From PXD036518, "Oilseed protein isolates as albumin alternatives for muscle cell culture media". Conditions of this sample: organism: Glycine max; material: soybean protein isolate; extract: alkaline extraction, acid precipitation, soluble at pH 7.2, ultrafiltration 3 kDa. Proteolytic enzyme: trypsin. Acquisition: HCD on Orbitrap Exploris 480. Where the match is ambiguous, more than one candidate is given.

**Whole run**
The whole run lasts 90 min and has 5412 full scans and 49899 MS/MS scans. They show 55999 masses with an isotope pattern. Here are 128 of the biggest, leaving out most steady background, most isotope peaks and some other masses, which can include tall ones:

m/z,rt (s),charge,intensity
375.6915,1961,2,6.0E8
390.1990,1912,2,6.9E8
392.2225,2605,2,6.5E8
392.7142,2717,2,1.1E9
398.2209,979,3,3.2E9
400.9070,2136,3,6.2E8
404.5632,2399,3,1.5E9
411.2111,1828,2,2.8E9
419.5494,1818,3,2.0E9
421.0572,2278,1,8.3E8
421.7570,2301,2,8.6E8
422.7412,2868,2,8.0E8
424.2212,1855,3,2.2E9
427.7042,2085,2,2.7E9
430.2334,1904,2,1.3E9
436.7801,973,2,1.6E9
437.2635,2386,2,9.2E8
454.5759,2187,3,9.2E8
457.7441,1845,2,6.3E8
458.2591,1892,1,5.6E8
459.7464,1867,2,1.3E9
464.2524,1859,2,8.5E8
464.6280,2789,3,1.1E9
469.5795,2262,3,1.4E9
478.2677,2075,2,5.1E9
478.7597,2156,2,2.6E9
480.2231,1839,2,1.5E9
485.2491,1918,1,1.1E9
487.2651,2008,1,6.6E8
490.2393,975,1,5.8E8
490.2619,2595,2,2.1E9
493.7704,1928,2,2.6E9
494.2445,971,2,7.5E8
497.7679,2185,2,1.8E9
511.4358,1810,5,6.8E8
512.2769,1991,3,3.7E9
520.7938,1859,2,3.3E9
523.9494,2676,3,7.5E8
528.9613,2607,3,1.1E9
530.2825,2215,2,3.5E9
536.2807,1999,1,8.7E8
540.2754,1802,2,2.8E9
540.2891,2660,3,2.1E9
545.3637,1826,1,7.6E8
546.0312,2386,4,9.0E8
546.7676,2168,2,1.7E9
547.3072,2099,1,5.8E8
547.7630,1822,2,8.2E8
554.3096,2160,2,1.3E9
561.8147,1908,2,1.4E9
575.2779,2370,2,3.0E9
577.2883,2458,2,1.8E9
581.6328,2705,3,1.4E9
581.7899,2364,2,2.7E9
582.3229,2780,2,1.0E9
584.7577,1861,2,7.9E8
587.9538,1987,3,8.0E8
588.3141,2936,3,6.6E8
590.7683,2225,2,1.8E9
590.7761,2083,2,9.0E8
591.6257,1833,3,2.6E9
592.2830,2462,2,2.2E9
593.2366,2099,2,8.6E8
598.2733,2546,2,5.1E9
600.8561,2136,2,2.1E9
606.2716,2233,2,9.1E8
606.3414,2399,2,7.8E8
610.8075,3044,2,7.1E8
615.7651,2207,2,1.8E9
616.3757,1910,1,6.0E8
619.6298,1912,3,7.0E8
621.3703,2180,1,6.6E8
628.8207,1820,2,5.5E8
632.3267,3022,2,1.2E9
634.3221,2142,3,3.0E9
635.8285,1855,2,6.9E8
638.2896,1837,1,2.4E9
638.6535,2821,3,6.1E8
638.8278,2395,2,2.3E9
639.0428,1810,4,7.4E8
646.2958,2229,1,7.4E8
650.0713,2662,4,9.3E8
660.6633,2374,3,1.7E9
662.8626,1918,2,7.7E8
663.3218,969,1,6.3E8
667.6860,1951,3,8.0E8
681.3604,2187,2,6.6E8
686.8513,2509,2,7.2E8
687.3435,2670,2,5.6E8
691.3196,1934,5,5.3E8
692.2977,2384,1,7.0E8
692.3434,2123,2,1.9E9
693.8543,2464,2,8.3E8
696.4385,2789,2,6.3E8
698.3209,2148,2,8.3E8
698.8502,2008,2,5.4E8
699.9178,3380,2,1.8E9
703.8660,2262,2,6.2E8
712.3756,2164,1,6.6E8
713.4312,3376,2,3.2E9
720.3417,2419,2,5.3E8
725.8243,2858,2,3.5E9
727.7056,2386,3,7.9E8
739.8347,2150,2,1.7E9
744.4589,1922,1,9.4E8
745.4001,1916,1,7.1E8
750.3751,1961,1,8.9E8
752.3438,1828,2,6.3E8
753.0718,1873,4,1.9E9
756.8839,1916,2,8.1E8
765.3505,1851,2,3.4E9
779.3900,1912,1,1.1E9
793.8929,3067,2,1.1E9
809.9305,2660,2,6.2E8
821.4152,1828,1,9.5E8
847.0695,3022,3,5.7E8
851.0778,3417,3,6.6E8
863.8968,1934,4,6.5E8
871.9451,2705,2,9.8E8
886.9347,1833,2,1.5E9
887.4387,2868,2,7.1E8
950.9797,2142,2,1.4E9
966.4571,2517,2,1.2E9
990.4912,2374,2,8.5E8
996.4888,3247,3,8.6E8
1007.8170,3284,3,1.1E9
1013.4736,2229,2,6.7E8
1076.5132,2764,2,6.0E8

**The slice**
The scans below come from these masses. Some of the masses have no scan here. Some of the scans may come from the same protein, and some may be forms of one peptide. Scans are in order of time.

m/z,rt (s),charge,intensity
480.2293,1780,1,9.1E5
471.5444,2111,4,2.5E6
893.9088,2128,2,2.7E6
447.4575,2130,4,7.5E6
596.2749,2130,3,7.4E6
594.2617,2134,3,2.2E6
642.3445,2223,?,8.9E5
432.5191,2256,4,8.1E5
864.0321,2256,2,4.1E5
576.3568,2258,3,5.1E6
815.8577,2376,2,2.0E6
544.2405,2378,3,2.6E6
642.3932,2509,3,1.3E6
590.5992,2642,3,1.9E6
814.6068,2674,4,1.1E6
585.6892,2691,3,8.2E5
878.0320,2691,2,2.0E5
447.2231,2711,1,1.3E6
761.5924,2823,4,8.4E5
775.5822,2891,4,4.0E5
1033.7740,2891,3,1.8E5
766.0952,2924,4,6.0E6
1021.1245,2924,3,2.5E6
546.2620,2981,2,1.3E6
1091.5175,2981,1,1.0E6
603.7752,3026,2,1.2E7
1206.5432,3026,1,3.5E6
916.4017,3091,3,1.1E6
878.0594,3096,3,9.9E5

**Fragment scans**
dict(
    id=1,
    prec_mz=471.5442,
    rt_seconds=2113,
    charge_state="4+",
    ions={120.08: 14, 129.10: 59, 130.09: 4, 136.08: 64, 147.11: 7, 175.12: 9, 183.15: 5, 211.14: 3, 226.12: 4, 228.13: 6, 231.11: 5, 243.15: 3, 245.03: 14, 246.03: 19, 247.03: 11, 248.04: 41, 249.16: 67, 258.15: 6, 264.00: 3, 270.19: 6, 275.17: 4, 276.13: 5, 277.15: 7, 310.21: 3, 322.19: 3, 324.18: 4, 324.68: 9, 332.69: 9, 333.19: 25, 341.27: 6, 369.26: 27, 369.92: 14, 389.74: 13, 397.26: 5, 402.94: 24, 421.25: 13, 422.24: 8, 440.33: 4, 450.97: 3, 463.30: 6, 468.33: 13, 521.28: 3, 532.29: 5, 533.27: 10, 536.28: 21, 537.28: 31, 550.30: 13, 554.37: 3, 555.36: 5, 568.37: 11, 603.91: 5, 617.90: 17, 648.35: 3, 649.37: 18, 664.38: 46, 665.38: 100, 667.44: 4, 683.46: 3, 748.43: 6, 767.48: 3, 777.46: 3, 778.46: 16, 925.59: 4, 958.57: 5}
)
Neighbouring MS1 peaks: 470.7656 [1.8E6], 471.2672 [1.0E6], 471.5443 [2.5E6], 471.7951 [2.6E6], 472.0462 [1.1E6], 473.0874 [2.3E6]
Fragment matches:
- imm. F, 120.08
- y1-H2O, 129.10
- y1-NH3, 130.09
- y1, 147.11
- y2-NH3, 258.15
- b2, 270.19
- y2, 275.17
- int PLV, 310.21
- a3, 341.27
- b3, 369.26
- y3, 422.24
- a4, 440.33
- b8(2+), 463.30
- b4, 468.33
- y4-H2O, 532.29
- y4-NH3, 533.27
- y4, 550.30
- b5, 555.36
- b10(2+), 568.37
- b11(2+), 617.90
- y5, 649.37
- b12(2+), 667.44
- b6, 683.46
- y6, 748.43
- b8, 925.59
- y8, 958.57
Rank 1: RLVVSKNKPLVVQFQK
Confidence: confident

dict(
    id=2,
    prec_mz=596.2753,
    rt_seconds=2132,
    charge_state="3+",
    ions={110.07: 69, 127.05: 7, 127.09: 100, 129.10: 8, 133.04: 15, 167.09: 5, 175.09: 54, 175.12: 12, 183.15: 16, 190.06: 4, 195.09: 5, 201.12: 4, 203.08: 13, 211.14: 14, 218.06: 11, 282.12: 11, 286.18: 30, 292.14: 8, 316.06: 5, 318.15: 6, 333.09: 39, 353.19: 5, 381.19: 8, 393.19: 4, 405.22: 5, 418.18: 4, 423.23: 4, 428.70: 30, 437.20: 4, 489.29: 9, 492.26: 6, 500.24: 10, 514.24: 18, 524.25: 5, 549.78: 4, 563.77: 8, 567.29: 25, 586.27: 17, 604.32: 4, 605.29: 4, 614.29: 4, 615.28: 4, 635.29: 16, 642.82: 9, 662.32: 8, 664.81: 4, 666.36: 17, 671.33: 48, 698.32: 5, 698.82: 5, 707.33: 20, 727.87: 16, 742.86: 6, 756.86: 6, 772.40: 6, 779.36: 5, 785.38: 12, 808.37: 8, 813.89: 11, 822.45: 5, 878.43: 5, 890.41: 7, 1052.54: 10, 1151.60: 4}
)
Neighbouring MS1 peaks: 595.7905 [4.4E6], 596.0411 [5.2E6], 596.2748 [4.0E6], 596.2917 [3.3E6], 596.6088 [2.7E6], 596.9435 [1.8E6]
Fragment matches:
- imm. H, 110.07
- a1, 133.04
- y1, 175.12
- a2, 190.06
- b2, 218.06
- b3, 333.09
- y7(2+), 428.70
- y4, 489.29
- y10(2+), 586.27
- y5, 604.32
- y11(2+), 642.82
- y12-H2O(2+), 662.32
- y12(2+), 671.33
- y13(2+), 727.87
- y14(2+), 785.38
- y15(2+), 813.89
Rank 1: C(cam)GDIGISIDHDDGTRR
Confidence: confident

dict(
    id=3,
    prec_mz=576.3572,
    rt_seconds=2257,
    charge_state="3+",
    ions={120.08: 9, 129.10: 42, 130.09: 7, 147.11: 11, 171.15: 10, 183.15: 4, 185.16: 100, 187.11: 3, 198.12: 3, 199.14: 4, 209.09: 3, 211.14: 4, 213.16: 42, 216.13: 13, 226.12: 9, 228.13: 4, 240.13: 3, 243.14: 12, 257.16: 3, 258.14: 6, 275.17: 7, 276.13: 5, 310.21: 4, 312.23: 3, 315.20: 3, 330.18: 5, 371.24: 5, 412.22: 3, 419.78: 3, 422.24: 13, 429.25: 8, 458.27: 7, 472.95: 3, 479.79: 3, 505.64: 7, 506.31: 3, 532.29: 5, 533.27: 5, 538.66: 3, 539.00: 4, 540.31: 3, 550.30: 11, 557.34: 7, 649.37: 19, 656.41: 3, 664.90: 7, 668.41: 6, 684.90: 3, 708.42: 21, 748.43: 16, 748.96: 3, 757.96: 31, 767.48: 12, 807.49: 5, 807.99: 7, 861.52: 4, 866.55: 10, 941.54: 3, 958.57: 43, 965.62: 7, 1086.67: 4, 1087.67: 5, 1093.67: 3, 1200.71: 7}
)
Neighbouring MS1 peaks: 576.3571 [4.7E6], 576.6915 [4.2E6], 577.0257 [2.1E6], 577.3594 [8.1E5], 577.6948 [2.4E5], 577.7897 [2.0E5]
Against scan 1, the neutral mass is about 156.10 Da lighter. The peaks in common include that scan's y1, y2, y3, y4, y5, y6 and y8. Shifted by that mass: that scan's b3 to 213.16 (b2 here), b4 to 312.23 (b3 here).
Fragment matches:
- imm. F, 120.08
- y1-H2O, 129.10
- y1-NH3, 130.09
- y1, 147.11
- int VV-CO, 171.15
- int PL-CO, 183.15
- a2, 185.16
- int VS, 187.11
- int SK-H2O, 198.12
- int VV, 199.14
- int PL, 211.14
- b2, 213.16
- int SK, 216.13
- int VQ, 228.13
- int KN, 243.14
- y2-H2O, 257.16
- y2-NH3, 258.14
- y2, 275.17
- int QF, 276.13
- int PLV, 310.21
- b3, 312.23
- int VSK, 315.20
- int SKN, 330.18
- int KNK, 371.24
- y3, 422.24
- int VSKN, 429.25
- int SKNK, 458.27
- y8(2+), 479.79
- y13(3+), 505.64
- y4-H2O, 532.29
- y4-NH3, 533.27
- y14(3+), 538.66
- y14(3+) isotope, 539.00
- y4, 550.30
- y5, 649.37
- y11(2+), 664.90
- y12(2+), 708.42
- y6, 748.43
- y13-H2O(2+), 748.96
- y13(2+), 757.96
- y14(2+), 807.49
- y14(2+) isotope, 807.99
- y7, 861.52
- b8, 866.55
- y8-NH3, 941.54
- y8, 958.57
- y9, 1086.67
- y9 isotope, 1087.67
- y10, 1200.71
Rank 1: LVVSKNKPLVVQFQK
Confidence: confident

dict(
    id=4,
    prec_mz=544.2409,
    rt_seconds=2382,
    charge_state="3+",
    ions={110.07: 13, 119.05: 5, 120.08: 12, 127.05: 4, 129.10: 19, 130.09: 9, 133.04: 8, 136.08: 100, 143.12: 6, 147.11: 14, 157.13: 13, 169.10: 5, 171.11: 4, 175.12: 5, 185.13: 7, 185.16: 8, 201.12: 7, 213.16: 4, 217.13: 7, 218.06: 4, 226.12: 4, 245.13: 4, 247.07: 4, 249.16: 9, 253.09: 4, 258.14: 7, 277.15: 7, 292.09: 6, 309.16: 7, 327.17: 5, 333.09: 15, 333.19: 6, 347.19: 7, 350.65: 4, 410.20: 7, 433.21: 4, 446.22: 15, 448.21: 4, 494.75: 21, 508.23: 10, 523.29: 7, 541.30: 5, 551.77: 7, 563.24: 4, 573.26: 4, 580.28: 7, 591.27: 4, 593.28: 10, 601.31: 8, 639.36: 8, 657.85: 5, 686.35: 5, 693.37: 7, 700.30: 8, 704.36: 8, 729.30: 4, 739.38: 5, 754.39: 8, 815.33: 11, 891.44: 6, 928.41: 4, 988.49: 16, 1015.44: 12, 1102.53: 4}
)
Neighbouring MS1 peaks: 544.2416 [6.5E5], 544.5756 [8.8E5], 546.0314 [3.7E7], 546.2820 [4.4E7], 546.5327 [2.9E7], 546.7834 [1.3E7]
Against scan 2, this peptide measures about 156.10 Da lighter. Shared peaks include that scan's b2, b3 and y1. Shifted by that mass, divided by the ion's charge: that scan's y4 to 333.19 (y3 here), y5 to 448.21 (y4 here), y7(2+) to 350.65 (y6(2+) here), y10(2+) to 508.23 (y9(2+) here), y12(2+) to 593.28 (y11(2+) here).
Fragment matches:
- imm. H, 110.07
- a1, 133.04
- y1, 175.12
- b2, 218.06
- int GIS, 258.14
- b3, 333.09
- y3, 333.19
- y6(2+), 350.65
- y4, 448.21
- y9(2+), 508.23
- y5, 563.24
- y11(2+), 593.28
- y6, 700.30
- y7, 815.33
- y8, 928.41
- y9, 1015.44
Rank 1: C(cam)GDIGISIDHDDGTR
Confidence: confident

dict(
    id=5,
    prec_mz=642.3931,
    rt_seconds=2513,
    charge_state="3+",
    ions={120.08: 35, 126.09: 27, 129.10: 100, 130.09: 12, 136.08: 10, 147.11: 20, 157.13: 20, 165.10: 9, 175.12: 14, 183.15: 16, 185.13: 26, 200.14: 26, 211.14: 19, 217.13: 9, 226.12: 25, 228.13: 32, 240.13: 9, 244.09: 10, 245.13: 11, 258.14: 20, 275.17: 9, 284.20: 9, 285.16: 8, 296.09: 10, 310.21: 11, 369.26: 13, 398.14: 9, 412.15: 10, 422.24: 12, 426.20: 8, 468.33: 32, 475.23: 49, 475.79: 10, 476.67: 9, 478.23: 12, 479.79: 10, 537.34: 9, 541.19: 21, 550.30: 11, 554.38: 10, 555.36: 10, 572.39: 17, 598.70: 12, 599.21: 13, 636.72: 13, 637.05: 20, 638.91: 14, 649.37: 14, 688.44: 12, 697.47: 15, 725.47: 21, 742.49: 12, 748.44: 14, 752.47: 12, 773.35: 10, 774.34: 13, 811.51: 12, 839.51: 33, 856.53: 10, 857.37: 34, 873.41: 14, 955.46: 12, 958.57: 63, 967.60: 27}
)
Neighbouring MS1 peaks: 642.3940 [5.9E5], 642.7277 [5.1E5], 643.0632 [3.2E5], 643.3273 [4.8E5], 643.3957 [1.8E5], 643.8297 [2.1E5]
Against scan 1, this peptide measures about 42.01 Da heavier. Recurring here: scan 1's b5, y1, y2, y3, y4, y5, y6 and y8. Shifted by that mass, divided by the ion's charge: that scan's b6 to 725.47, b8 to 967.60, b11(2+) to 638.91, b12(2+) to 688.44.
Fragment matches:
- imm. F, 120.08
- imm. K(ac)-NH3, 126.09
- y1-H2O, 129.10
- y1-NH3, 130.09
- y1, 147.11
- y2-NH3, 258.14
- y2, 275.17
- int PLV, 310.21
- b3, 369.26
- y3, 422.24
- b4, 468.33
- b8-NH3(2+), 475.79
- y8(2+), 479.79
- y4, 550.30
- b5, 555.36
- p-NH3(3+), 636.72
- p-NH3(3+) isotope, 637.05
- b11(2+), 638.91
- y5, 649.37
- b12(2+), 688.44
- a6, 697.47
- b6, 725.47
- y6, 748.44
- b13(2+), 752.47
- a7, 811.51
- b7, 839.51
- y8, 958.57
- b8, 967.60
Rank 1: RLVVSK(ac)NKPLVVQFQK
Confidence: fairly confident

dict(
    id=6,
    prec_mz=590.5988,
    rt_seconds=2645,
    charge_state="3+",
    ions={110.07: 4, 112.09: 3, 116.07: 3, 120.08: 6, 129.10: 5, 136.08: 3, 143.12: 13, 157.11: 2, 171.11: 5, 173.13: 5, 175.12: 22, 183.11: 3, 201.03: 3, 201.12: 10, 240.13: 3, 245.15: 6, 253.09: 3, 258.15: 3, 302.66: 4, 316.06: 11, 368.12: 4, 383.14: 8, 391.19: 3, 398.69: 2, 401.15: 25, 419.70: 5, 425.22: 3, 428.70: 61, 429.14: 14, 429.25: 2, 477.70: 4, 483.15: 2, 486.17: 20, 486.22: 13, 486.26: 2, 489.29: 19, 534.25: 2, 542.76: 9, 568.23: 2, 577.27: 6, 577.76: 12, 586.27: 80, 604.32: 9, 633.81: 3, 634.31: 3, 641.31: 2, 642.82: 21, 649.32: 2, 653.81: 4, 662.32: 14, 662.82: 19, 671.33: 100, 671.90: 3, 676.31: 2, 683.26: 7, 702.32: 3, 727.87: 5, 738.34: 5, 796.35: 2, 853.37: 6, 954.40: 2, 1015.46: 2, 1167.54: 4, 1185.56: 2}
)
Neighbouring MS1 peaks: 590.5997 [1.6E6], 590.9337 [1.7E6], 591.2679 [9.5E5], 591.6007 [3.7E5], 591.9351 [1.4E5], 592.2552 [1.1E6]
Compared with scan 2, the neutral mass is about 17.03 Da lighter. Recurring here: scan 2's y1, y4, y5, y7(2+), y10(2+), y11(2+), y12(2+) and y13(2+). Moved by the same mass: that scan's b2 to 201.03, b3 to 316.06.
Fragment matches:
- imm. H, 110.07
- imm. R-NH3, 112.09
- int IG-CO, 143.12
- y1-H2O, 157.11
- int IG, 171.11
- int IS-CO, 173.13
- y1, 175.12
- int IS-H2O, 183.11
- b2, 201.03
- int IS, 201.12
- int GIS-H2O, 240.13
- y4(2+), 245.15
- int DH, 253.09
- int GIS, 258.15
- y5(2+), 302.66
- b3, 316.06
- int DHD, 368.12
- a4, 401.15
- y7-H2O(2+), 419.70
- y7(2+), 428.70
- b4, 429.14
- y8-NH3(2+), 477.70
- int DHDD, 483.15
- b5, 486.17
- y8(2+), 486.22
- y4, 489.29
- y9-NH3(2+), 534.25
- y9(2+), 542.76
- y10-H2O(2+), 577.27
- y10-NH3(2+), 577.76
- y10(2+), 586.27
- y5, 604.32
- y11-H2O(2+), 633.81
- y11-H2O(2+) isotope, 634.31
- y11(2+), 642.82
- y12-H2O(2+), 662.32
- y12-NH3(2+), 662.82
- y12(2+), 671.33
- y6-NH3, 702.32
- y13(2+), 727.87
- y8-NH3, 954.40
Rank 1: C(pyrocam)GDIGISIDHDDGTRR
Confidence: leaning

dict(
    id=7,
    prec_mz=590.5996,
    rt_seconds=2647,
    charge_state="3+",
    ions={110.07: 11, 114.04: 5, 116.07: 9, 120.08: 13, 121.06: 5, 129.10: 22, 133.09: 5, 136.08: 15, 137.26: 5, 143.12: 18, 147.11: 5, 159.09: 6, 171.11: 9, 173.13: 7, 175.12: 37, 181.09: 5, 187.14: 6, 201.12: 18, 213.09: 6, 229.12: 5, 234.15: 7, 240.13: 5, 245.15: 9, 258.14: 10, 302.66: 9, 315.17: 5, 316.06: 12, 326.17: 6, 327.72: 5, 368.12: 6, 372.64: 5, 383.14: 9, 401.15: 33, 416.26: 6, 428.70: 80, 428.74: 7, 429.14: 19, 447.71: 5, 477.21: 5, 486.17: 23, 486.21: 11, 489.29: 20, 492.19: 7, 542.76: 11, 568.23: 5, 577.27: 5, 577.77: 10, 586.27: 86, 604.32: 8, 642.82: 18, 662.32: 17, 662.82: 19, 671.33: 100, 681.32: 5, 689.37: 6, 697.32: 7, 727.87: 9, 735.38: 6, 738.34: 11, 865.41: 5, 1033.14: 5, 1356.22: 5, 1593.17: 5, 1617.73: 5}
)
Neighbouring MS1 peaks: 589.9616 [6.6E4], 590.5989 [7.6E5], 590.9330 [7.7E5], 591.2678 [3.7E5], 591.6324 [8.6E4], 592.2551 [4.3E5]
Compared with scan 2, the neutral mass is about 17.03 Da lighter. Shared peaks include that scan's y1, y4, y5, y7(2+), y10(2+), y11(2+), y12(2+) and y13(2+). Moved by the same mass: that scan's b3 to 316.06.
Fragment matches:
- imm. H, 110.07
- int IG-CO, 143.12
- int IG, 171.11
- int IS-CO, 173.13
- y1, 175.12
- int IS, 201.12
- int DI, 229.12
- int GIS-H2O, 240.13
- y4(2+), 245.15
- int GIS, 258.14
- y5(2+), 302.66
- b3, 316.06
- int DHD, 368.12
- a4, 401.15
- y7(2+), 428.70
- b4, 429.14
- y8-H2O(2+), 477.21
- b5, 486.17
- y8(2+), 486.21
- y4, 489.29
- y9(2+), 542.76
- y10-H2O(2+), 577.27
- y10(2+), 586.27
- y5, 604.32
- y11(2+), 642.82
- y12-H2O(2+), 662.32
- y12-NH3(2+), 662.82
- y12(2+), 671.33
- y13(2+), 727.87
Rank 1: C(pyrocam)GDIGISIDHDDGTRR
Confidence: leaning

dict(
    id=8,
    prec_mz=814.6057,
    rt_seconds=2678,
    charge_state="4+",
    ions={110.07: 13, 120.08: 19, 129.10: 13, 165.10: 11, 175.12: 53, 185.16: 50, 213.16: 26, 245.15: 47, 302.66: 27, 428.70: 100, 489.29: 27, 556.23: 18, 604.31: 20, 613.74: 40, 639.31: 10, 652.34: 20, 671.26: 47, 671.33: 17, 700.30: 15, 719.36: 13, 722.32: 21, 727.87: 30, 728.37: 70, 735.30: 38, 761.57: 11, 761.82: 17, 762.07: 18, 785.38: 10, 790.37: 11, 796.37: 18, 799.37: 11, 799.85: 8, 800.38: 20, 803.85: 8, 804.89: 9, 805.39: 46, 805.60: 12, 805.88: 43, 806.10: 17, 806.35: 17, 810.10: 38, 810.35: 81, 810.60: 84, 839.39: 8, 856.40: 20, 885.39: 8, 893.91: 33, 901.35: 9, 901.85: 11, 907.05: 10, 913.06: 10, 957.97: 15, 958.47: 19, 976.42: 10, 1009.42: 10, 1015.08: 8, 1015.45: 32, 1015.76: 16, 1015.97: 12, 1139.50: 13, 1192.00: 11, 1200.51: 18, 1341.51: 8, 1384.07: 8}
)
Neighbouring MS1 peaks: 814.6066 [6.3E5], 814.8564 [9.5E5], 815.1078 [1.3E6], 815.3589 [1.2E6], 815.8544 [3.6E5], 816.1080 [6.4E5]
Fragment matches:
- imm. H, 110.07
- imm. F, 120.08
- y1, 175.12
- a2, 185.16
- b2, 213.16
- y4(2+), 245.15
- y5(2+), 302.66
- y7(2+), 428.70
- y4, 489.29
- y5, 604.31
- y12(2+), 671.33
- y13-NH3(2+), 719.36
- y13(2+), 727.87
- b12(2+), 735.30
- y26(4+), 761.57
- y26(4+) isotope, 761.82
- y26(4+) 2nd isotope, 762.07
- y14(2+), 785.38
- y15-H2O(2+), 804.89
- y15-NH3(2+), 805.39
- p-H2O(4+), 810.10
- p-NH3(4+), 810.35
- p-NH3(4+) isotope, 810.60
- y7, 856.40
- y16-NH3(2+), 885.39
- y16(2+), 893.91
- b15(2+), 901.35
- b15(2+) isotope, 901.85
- y26(3+), 1015.08
- y21(2+), 1192.00
- b21(2+), 1200.51
- b11, 1341.51
- b24(2+), 1384.07
Rank 1: LVFC(cam)PQQAEDDKC(cam)GDIGISIDHDDGTRR and a calcium ion in place of two protons (+37.947 Da), position not fixed by the fragments
Confidence: tentative

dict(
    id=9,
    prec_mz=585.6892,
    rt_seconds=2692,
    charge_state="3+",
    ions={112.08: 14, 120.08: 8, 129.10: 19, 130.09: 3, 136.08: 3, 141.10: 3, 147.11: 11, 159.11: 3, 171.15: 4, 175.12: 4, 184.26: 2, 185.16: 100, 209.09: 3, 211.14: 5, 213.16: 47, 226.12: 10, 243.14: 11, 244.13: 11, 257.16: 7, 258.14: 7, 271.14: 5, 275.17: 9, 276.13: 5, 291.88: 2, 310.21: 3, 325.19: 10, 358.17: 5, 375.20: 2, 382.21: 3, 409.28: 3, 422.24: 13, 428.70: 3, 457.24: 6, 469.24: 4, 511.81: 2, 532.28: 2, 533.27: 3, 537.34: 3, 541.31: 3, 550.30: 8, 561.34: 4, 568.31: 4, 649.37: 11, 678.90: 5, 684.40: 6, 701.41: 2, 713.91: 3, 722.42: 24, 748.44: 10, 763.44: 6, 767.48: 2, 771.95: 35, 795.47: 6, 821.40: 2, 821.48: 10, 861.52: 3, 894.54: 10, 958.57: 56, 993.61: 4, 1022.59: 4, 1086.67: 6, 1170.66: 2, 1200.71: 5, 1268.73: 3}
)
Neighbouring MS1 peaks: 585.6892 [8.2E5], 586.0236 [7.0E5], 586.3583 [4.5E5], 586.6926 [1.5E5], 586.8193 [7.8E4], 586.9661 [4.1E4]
Against scan 3, the neutral mass is about 28.00 Da heavier. The peaks in common include scan 3's y3, y4, y5, y6, y7, y8, y9 and y10. Moved by the same mass, divided by the ion's charge: that scan's b8 to 894.54, y11(2+) to 678.90, y12(2+) to 722.42, y13(2+) to 771.95, y14(2+) to 821.48.
Fragment matches:
- imm. F, 120.08
- y1-H2O, 129.10
- y1-NH3, 130.09
- y1, 147.11
- a2, 185.16
- int PL, 211.14
- b2, 213.16
- int SK(fo)-H2O, 226.12
- int NK, 243.14
- int SK(fo), 244.13
- y2-H2O, 257.16
- y2-NH3, 258.14
- int K(fo)N, 271.14
- y2, 275.17
- int QF, 276.13
- int PLV, 310.21
- y5(2+), 325.19
- int SK(fo)N, 358.17
- int VQF, 375.20
- int PLVV, 409.28
- y3, 422.24
- int VSK(fo)N, 457.24
- y4-H2O, 532.28
- y4-NH3, 533.27
- b5-H2O, 537.34
- y4, 550.30
- y5, 649.37
- y11(2+), 678.90
- int PLVVQF, 684.40
- y12-NH3(2+), 713.91
- y12(2+), 722.42
- y6, 748.44
- y13-NH3(2+), 763.44
- y13(2+), 771.95
- y14(2+), 821.48
- y7, 861.52
- b8, 894.54
- y8, 958.57
- y9, 1086.67
- y10, 1200.71
Rank 1: LVVSK(fo)NKPLVVQFQK
Confidence: fairly confident

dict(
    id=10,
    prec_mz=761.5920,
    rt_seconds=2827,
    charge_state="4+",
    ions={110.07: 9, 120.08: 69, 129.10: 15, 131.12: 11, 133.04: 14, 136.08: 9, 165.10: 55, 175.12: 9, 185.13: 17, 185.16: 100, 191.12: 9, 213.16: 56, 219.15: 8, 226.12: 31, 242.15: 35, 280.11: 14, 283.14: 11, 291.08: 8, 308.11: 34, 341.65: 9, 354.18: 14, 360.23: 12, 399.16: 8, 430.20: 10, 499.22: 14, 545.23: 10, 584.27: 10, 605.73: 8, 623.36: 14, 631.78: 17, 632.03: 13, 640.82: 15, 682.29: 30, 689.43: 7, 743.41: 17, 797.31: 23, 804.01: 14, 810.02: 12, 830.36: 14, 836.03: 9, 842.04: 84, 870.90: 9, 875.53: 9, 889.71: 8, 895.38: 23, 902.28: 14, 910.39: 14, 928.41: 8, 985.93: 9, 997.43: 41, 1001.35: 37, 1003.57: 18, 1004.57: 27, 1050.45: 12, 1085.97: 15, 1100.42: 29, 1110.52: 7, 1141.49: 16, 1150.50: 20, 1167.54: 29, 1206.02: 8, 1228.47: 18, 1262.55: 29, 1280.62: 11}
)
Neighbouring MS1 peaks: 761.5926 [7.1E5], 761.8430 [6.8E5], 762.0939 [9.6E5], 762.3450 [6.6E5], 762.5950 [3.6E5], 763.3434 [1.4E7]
Fragment matches:
- imm. H, 110.07
- imm. F, 120.08
- imm. C(cam), 133.04
- y1, 175.12
- a2, 185.16
- b2, 213.16
- int PQ, 226.12
- int FC(cam)-CO, 280.11
- int FC(cam), 308.11
- y6(2+), 341.65
- int PQQ, 354.18
- b3, 360.23
- y7(2+), 399.16
- y4, 430.20
- y9(2+), 499.22
- y5, 545.23
- y11(2+), 584.27
- y12(2+), 640.82
- y6, 682.29
- y7, 797.31
- y23(3+), 842.04
- y16(2+), 870.90
- y24(3+), 895.38
- y8, 910.39
- y17(2+), 928.41
- y18(2+), 985.93
- y9, 997.43
- y19(2+), 1050.45
- y20(2+), 1085.97
- y10, 1110.52
- y21-NH3(2+), 1141.49
- y11-NH3, 1150.50
- y11, 1167.54
- y23(2+), 1262.55
- y12, 1280.62
Rank 1: LVFC(cam)PQQAEDDKC(cam)GDIGISIDHDDGT(-h2o)R
Confidence: tentative
Lower-ranked matches: LVFC(cam)PQQAEDDKC(cam)GDIGISIDHDD(-h2o)GTR [doubtful]
Too few site-determining ions to place the modification firmly.

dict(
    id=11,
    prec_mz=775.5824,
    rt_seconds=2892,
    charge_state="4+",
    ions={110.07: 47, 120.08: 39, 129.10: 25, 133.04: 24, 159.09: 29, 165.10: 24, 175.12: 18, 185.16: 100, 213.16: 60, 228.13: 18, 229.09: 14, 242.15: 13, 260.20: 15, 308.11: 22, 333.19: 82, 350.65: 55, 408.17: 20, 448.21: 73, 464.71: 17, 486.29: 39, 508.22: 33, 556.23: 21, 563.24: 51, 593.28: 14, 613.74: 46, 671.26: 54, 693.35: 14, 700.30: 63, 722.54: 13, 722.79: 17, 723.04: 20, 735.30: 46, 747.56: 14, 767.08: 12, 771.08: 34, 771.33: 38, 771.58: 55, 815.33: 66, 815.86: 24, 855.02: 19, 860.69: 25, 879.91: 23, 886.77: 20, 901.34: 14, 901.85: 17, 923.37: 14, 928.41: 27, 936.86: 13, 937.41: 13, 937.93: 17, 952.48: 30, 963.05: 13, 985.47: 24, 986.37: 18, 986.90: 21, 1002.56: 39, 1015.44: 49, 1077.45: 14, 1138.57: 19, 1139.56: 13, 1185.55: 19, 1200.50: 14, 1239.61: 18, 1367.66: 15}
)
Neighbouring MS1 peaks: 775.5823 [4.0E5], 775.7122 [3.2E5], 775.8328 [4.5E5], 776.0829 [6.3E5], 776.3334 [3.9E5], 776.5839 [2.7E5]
Against scan 4, the neutral mass is about 1468.60 Da heavier. The peaks in common include scan 4's y5, y6, y6(2+), y7, y8, y9, y9(2+) and y11(2+).
Fragment matches:
- imm. H, 110.07
- imm. F, 120.08
- imm. C(cam), 133.04
- y1, 175.12
- a2, 185.16
- b2, 213.16
- int FC(cam), 308.11
- y3, 333.19
- y6(2+), 350.65
- y7(2+), 408.17
- y4, 448.21
- y8(2+), 464.71
- y9(2+), 508.22
- y5, 563.24
- y11(2+), 593.28
- y6, 700.30
- y25(4+), 722.54
- y25(4+) isotope, 722.79
- y25(4+) 2nd isotope, 723.04
- b12(2+), 735.30
- p-H2O(4+), 771.08
- p-NH3(4+), 771.33
- p-NH3(4+) isotope, 771.58
- y7, 815.33
- y15(2+), 815.86
- y23(3+), 860.69
- y16(2+), 879.91
- b15(2+), 901.34
- b15(2+) isotope, 901.85
- y8, 928.41
- y17(2+), 937.41
- y25(3+), 963.05
- y9, 1015.44
- b19-H2O(2+), 1077.45
- y11, 1185.55
- b21(2+), 1200.50
Rank 1: LVFC(cam)PQQAEDDKC(cam)GDIGISIDHDDGTR plus a calcium ion in place of two protons (+37.947 Da), site not determined
Confidence: fairly confident

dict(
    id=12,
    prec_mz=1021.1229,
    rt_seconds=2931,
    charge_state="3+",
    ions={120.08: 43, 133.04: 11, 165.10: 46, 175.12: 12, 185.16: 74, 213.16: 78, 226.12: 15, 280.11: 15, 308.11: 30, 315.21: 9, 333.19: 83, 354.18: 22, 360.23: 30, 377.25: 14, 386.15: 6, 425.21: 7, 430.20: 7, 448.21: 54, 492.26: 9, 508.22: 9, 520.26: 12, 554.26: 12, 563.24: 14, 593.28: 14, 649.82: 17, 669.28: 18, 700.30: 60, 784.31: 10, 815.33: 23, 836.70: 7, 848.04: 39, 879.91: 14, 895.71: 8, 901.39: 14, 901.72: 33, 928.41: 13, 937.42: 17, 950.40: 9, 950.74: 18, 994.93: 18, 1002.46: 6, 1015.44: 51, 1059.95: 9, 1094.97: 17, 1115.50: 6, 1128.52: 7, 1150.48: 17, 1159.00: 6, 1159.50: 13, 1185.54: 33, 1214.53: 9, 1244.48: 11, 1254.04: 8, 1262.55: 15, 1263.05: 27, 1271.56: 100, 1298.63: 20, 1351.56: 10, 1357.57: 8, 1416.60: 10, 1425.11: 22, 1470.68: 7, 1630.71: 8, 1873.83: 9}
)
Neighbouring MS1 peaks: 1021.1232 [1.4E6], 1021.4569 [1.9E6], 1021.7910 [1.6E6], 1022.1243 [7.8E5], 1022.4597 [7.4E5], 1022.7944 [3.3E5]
Compared with scan 11, this peptide measures about 37.95 Da lighter. Shared peaks include scan 11's y7, y8, y9, y9(2+), y11, y11(2+), y16(2+) and y17(2+). Moved by the same mass, divided by the ion's charge: that scan's y25(3+) to 950.40.
Fragment matches:
- imm. F, 120.08
- imm. C(cam), 133.04
- y1, 175.12
- a2, 185.16
- b2, 213.16
- int PQ, 226.12
- int FC(cam)-CO, 280.11
- int FC(cam), 308.11
- y3, 333.19
- int PQQ, 354.18
- b3, 360.23
- int C(cam)PQ, 386.15
- int PQQA, 425.21
- y4-H2O, 430.20
- y4, 448.21
- a4, 492.26
- y9(2+), 508.22
- b4, 520.26
- int PQQAE, 554.26
- y5, 563.24
- y11(2+), 593.28
- y12(2+), 649.82
- int PQQAED, 669.28
- y6, 700.30
- y7, 815.33
- y16(2+), 879.91
- y24(3+), 901.39
- y24(3+) isotope, 901.72
- y8, 928.41
- y17(2+), 937.42
- y25(3+), 950.40
- y25(3+) isotope, 950.74
- y18(2+), 994.93
- y9, 1015.44
- y20(2+), 1094.97
- b20-NH3(2+), 1115.50
- y10, 1128.52
- y21-NH3(2+), 1150.48
- y21(2+), 1159.00
- y21(2+) isotope, 1159.50
- y11, 1185.54
- y23-H2O(2+), 1262.55
- y23-NH3(2+), 1263.05
- y23(2+), 1271.56
- y12, 1298.63
- y24(2+), 1351.56
- y25-NH3(2+), 1416.60
- y25(2+), 1425.11
- y14, 1470.68
- y15, 1630.71
- y17, 1873.83
Rank 1: LVFC(cam)PQQAEDDKC(cam)GDIGISIDHDDGTR
Confidence: confident

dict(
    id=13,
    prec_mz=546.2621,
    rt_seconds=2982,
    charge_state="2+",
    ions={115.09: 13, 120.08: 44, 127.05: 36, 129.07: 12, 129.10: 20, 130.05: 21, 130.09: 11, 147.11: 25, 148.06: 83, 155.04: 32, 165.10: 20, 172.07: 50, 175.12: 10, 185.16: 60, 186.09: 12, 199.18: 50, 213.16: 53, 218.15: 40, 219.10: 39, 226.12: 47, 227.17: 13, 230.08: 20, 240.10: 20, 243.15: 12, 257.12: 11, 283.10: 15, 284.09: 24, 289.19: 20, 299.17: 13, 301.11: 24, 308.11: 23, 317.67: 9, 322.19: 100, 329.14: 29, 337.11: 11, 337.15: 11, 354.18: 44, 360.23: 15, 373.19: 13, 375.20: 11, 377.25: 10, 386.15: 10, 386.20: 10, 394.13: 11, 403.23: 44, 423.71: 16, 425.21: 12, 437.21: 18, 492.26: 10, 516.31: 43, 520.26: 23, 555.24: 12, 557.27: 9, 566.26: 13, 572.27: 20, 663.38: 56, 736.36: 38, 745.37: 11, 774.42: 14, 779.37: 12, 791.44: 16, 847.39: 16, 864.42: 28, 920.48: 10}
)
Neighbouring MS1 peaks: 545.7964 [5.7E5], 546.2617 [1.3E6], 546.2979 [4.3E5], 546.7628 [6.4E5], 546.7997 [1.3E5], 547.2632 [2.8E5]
Relative to scan 12, this peptide measures about 1969.84 Da lighter. The peaks in common include scan 12's b2, b3 and b4.
Fragment matches:
- imm. F, 120.08
- y1-H2O, 130.05
- y1, 148.06
- a2, 185.16
- b2, 213.16
- y2, 219.10
- y3-H2O, 329.14
- int PQQ, 354.18
- b3, 360.23
- int C(cam)PQ, 386.15
- int PQQA, 425.21
- a4, 492.26
- b4, 520.26
- y5-NH3, 555.24
- y5, 572.27
- b6, 745.37
Rank 1: LVFC(cam)PQQAE
Confidence: confident

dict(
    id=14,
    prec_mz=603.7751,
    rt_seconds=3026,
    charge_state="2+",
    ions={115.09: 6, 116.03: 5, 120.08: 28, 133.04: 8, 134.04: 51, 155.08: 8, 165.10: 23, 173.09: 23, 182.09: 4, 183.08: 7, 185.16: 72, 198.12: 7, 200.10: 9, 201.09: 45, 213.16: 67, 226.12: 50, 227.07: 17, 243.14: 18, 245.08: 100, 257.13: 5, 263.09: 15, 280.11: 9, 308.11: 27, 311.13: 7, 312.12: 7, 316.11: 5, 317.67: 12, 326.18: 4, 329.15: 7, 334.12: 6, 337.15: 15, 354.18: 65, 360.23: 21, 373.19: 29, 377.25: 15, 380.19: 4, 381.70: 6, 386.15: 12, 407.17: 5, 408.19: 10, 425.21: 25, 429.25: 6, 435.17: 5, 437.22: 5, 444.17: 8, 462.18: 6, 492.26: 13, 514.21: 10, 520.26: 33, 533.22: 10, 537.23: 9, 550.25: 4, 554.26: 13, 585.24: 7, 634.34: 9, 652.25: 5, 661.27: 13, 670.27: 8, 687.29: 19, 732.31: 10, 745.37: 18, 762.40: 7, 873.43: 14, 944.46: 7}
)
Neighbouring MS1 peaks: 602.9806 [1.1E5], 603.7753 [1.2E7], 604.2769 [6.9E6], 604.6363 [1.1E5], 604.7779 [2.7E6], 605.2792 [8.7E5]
Against scan 13, the neutral mass is about 115.03 Da heavier. Recurring here: that scan's b2, b3, b4 and b6. Moved by the same mass: that scan's y1 to 263.09 (y2 here), y2 to 334.12 (y3 here), y5 to 687.29 (y6 here).
Fragment matches:
- y1-H2O, 116.03
- imm. F, 120.08
- imm. C(cam), 133.04
- y1, 134.04
- int AE-CO, 173.09
- int AE-H2O, 183.08
- a2, 185.16
- int PQ-CO, 198.12
- int QA, 200.10
- int AE, 201.09
- b2, 213.16
- int PQ, 226.12
- y2-H2O, 245.08
- int QQ, 257.13
- y2, 263.09
- int FC(cam)-CO, 280.11
- int FC(cam), 308.11
- int QAE-H2O, 311.13
- y3-H2O, 316.11
- int QAE, 329.15
- y3, 334.12
- int PQQ, 354.18
- b3, 360.23
- int C(cam)PQ, 386.15
- int VFC(cam), 407.17
- int PQQA, 425.21
- y4-H2O, 444.17
- y4, 462.18
- a4, 492.26
- int C(cam)PQQ, 514.21
- b4, 520.26
- int FC(cam)PQ, 533.22
- int PQQAE, 554.26
- y6-NH3, 670.27
- y6, 687.29
- b6, 745.37
- b7, 873.43
- b8, 944.46
Rank 1: LVFC(cam)PQQAED
Confidence: confident

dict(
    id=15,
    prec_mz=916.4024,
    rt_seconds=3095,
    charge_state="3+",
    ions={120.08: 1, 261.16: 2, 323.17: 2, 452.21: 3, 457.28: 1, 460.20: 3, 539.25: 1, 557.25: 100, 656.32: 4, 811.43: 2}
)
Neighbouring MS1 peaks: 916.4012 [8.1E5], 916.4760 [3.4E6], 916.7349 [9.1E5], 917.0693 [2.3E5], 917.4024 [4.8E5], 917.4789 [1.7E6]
Fragment matches:
- imm. F, 120.08
Rank 1: LVFC(cam)PQQAEDDKC(cam)GDIGISIDHDD
Confidence: tentative

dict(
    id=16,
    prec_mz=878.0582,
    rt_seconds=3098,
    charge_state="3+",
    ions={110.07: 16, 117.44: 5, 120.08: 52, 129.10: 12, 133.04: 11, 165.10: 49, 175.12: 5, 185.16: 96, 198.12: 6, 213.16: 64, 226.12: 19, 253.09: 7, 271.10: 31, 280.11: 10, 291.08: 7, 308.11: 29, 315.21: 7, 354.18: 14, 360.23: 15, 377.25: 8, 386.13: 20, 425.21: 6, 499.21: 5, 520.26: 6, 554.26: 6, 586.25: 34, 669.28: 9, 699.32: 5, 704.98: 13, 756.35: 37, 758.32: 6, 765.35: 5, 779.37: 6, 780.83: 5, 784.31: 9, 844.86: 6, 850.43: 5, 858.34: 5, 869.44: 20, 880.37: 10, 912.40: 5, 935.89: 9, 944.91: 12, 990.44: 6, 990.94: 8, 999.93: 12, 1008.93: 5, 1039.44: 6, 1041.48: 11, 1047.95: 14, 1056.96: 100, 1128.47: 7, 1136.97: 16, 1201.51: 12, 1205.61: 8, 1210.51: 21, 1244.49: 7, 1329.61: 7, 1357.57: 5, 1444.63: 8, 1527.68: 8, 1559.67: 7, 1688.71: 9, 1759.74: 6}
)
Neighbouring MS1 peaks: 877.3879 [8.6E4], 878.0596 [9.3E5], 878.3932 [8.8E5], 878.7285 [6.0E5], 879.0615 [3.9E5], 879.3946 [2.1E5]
Against scan 12, this peptide measures about 429.19 Da lighter. The peaks in common include that scan's b2, b3 and b4. Shifted by that mass: scan 12's y6 to 271.10 (y2 here), y7 to 386.13 (y3 here), y8 to 499.21 (y4 here), y9 to 586.25 (y5 here), y10 to 699.32 (y6 here).
Fragment matches:
- imm. H, 110.07
- imm. F, 120.08
- imm. C(cam), 133.04
- a2, 185.16
- int PQ-CO, 198.12
- b2, 213.16
- int PQ, 226.12
- y2-H2O, 253.09
- y2, 271.10
- int FC(cam)-CO, 280.11
- int FC(cam), 308.11
- int PQQ, 354.18
- b3, 360.23
- y3, 386.13
- int PQQA, 425.21
- y4, 499.21
- b4, 520.26
- int PQQAE, 554.26
- y5, 586.25
- int PQQAED, 669.28
- y6, 699.32
- y7, 756.35
- y20(3+), 758.32
- y15(2+), 844.86
- y8, 869.44
- y16(2+), 880.37
- y17-NH3(2+), 935.89
- y18-NH3(2+), 999.93
- y10, 1041.48
- y19-H2O(2+), 1047.95
- y19(2+), 1056.96
- y20-NH3(2+), 1128.47
- y20(2+), 1136.97
- y11, 1201.51
- y21(2+), 1210.51
- y12, 1329.61
- y13, 1444.63
- y14, 1559.67
- y15, 1688.71
- y16, 1759.74
Rank 1: LVFC(cam)PQQAEDDKC(cam)GDIGISIDHD
Confidence: confident

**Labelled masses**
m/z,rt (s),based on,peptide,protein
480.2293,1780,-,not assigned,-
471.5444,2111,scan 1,RLVVSKNKPLVVQFQK,KTI3 (or a close relative)
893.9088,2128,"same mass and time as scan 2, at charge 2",C(cam)GDIGISIDHDDGTRR,KTI3 (or a close relative)
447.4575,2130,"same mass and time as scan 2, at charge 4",C(cam)GDIGISIDHDDGTRR,KTI3 (or a close relative)
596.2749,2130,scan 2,C(cam)GDIGISIDHDDGTRR,KTI3 (or a close relative)
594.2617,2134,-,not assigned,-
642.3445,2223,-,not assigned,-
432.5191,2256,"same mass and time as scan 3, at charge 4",LVVSKNKPLVVQFQK,KTI3 (or a close relative)
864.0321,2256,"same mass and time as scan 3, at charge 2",LVVSKNKPLVVQFQK,KTI3 (or a close relative)
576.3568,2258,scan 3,LVVSKNKPLVVQFQK,KTI3 (or a close relative)
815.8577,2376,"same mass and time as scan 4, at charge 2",C(cam)GDIGISIDHDDGTR,KTI3 (or a close relative)
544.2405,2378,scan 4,C(cam)GDIGISIDHDDGTR,KTI3 (or a close relative)
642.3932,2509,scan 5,RLVVSK(ac)NKPLVVQFQK,KTI3 (or a close relative)
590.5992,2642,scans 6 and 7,C(pyrocam)GDIGISIDHDDGTRR (uncertain),"KTI3 (or a close relative), if the peptide is right"
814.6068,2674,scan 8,LVFC(cam)PQQAEDDKC(cam)GDIGISIDHDDGTRR with a calcium ion in place of two protons (+37.947 Da); the site is not settled (only a guess),"KTI3, if the peptide is right"
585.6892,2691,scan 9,LVVSK(fo)NKPLVVQFQK,KTI3 (or a close relative)
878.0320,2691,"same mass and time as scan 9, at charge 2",LVVSK(fo)NKPLVVQFQK,KTI3 (or a close relative)
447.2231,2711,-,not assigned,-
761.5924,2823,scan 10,LVFC(cam)PQQAEDDKC(cam)GDIGISIDHDDGT(-h2o)R (site uncertain),KTI3
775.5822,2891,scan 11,LVFC(cam)PQQAEDDKC(cam)GDIGISIDHDDGTR with a calcium ion in place of two protons (+37.947 Da); the site is not settled,KTI3
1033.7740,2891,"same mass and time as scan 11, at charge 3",LVFC(cam)PQQAEDDKC(cam)GDIGISIDHDDGTR with a calcium ion in place of two protons (+37.947 Da); the site is not settled,KTI3
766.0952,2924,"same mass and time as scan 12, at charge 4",LVFC(cam)PQQAEDDKC(cam)GDIGISIDHDDGTR,KTI3
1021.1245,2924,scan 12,LVFC(cam)PQQAEDDKC(cam)GDIGISIDHDDGTR,KTI3
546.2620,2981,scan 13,LVFC(cam)PQQAE,KTI3 (or a close relative)
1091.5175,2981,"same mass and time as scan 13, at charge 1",LVFC(cam)PQQAE,KTI3 (or a close relative)
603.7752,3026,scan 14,LVFC(cam)PQQAED,KTI3 (or a close relative)
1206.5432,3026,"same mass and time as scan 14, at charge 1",LVFC(cam)PQQAED,KTI3 (or a close relative)
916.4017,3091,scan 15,LVFC(cam)PQQAEDDKC(cam)GDIGISIDHDD (only a guess),"KTI3, if the peptide is right"
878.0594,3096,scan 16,LVFC(cam)PQQAEDDKC(cam)GDIGISIDHD,KTI3

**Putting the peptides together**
- Scans 1, 2, 3, 4, 5, 9, 10, 11, 12, 13, 14 and 16: 8 peptides of Trypsin inhibitor A (KTI3, P01070). These scans cover residues 157-199 of its 216 residues. 6 of the peptides could also come from a close relative. Scans 6, 7, 8 and 15 may belong here too.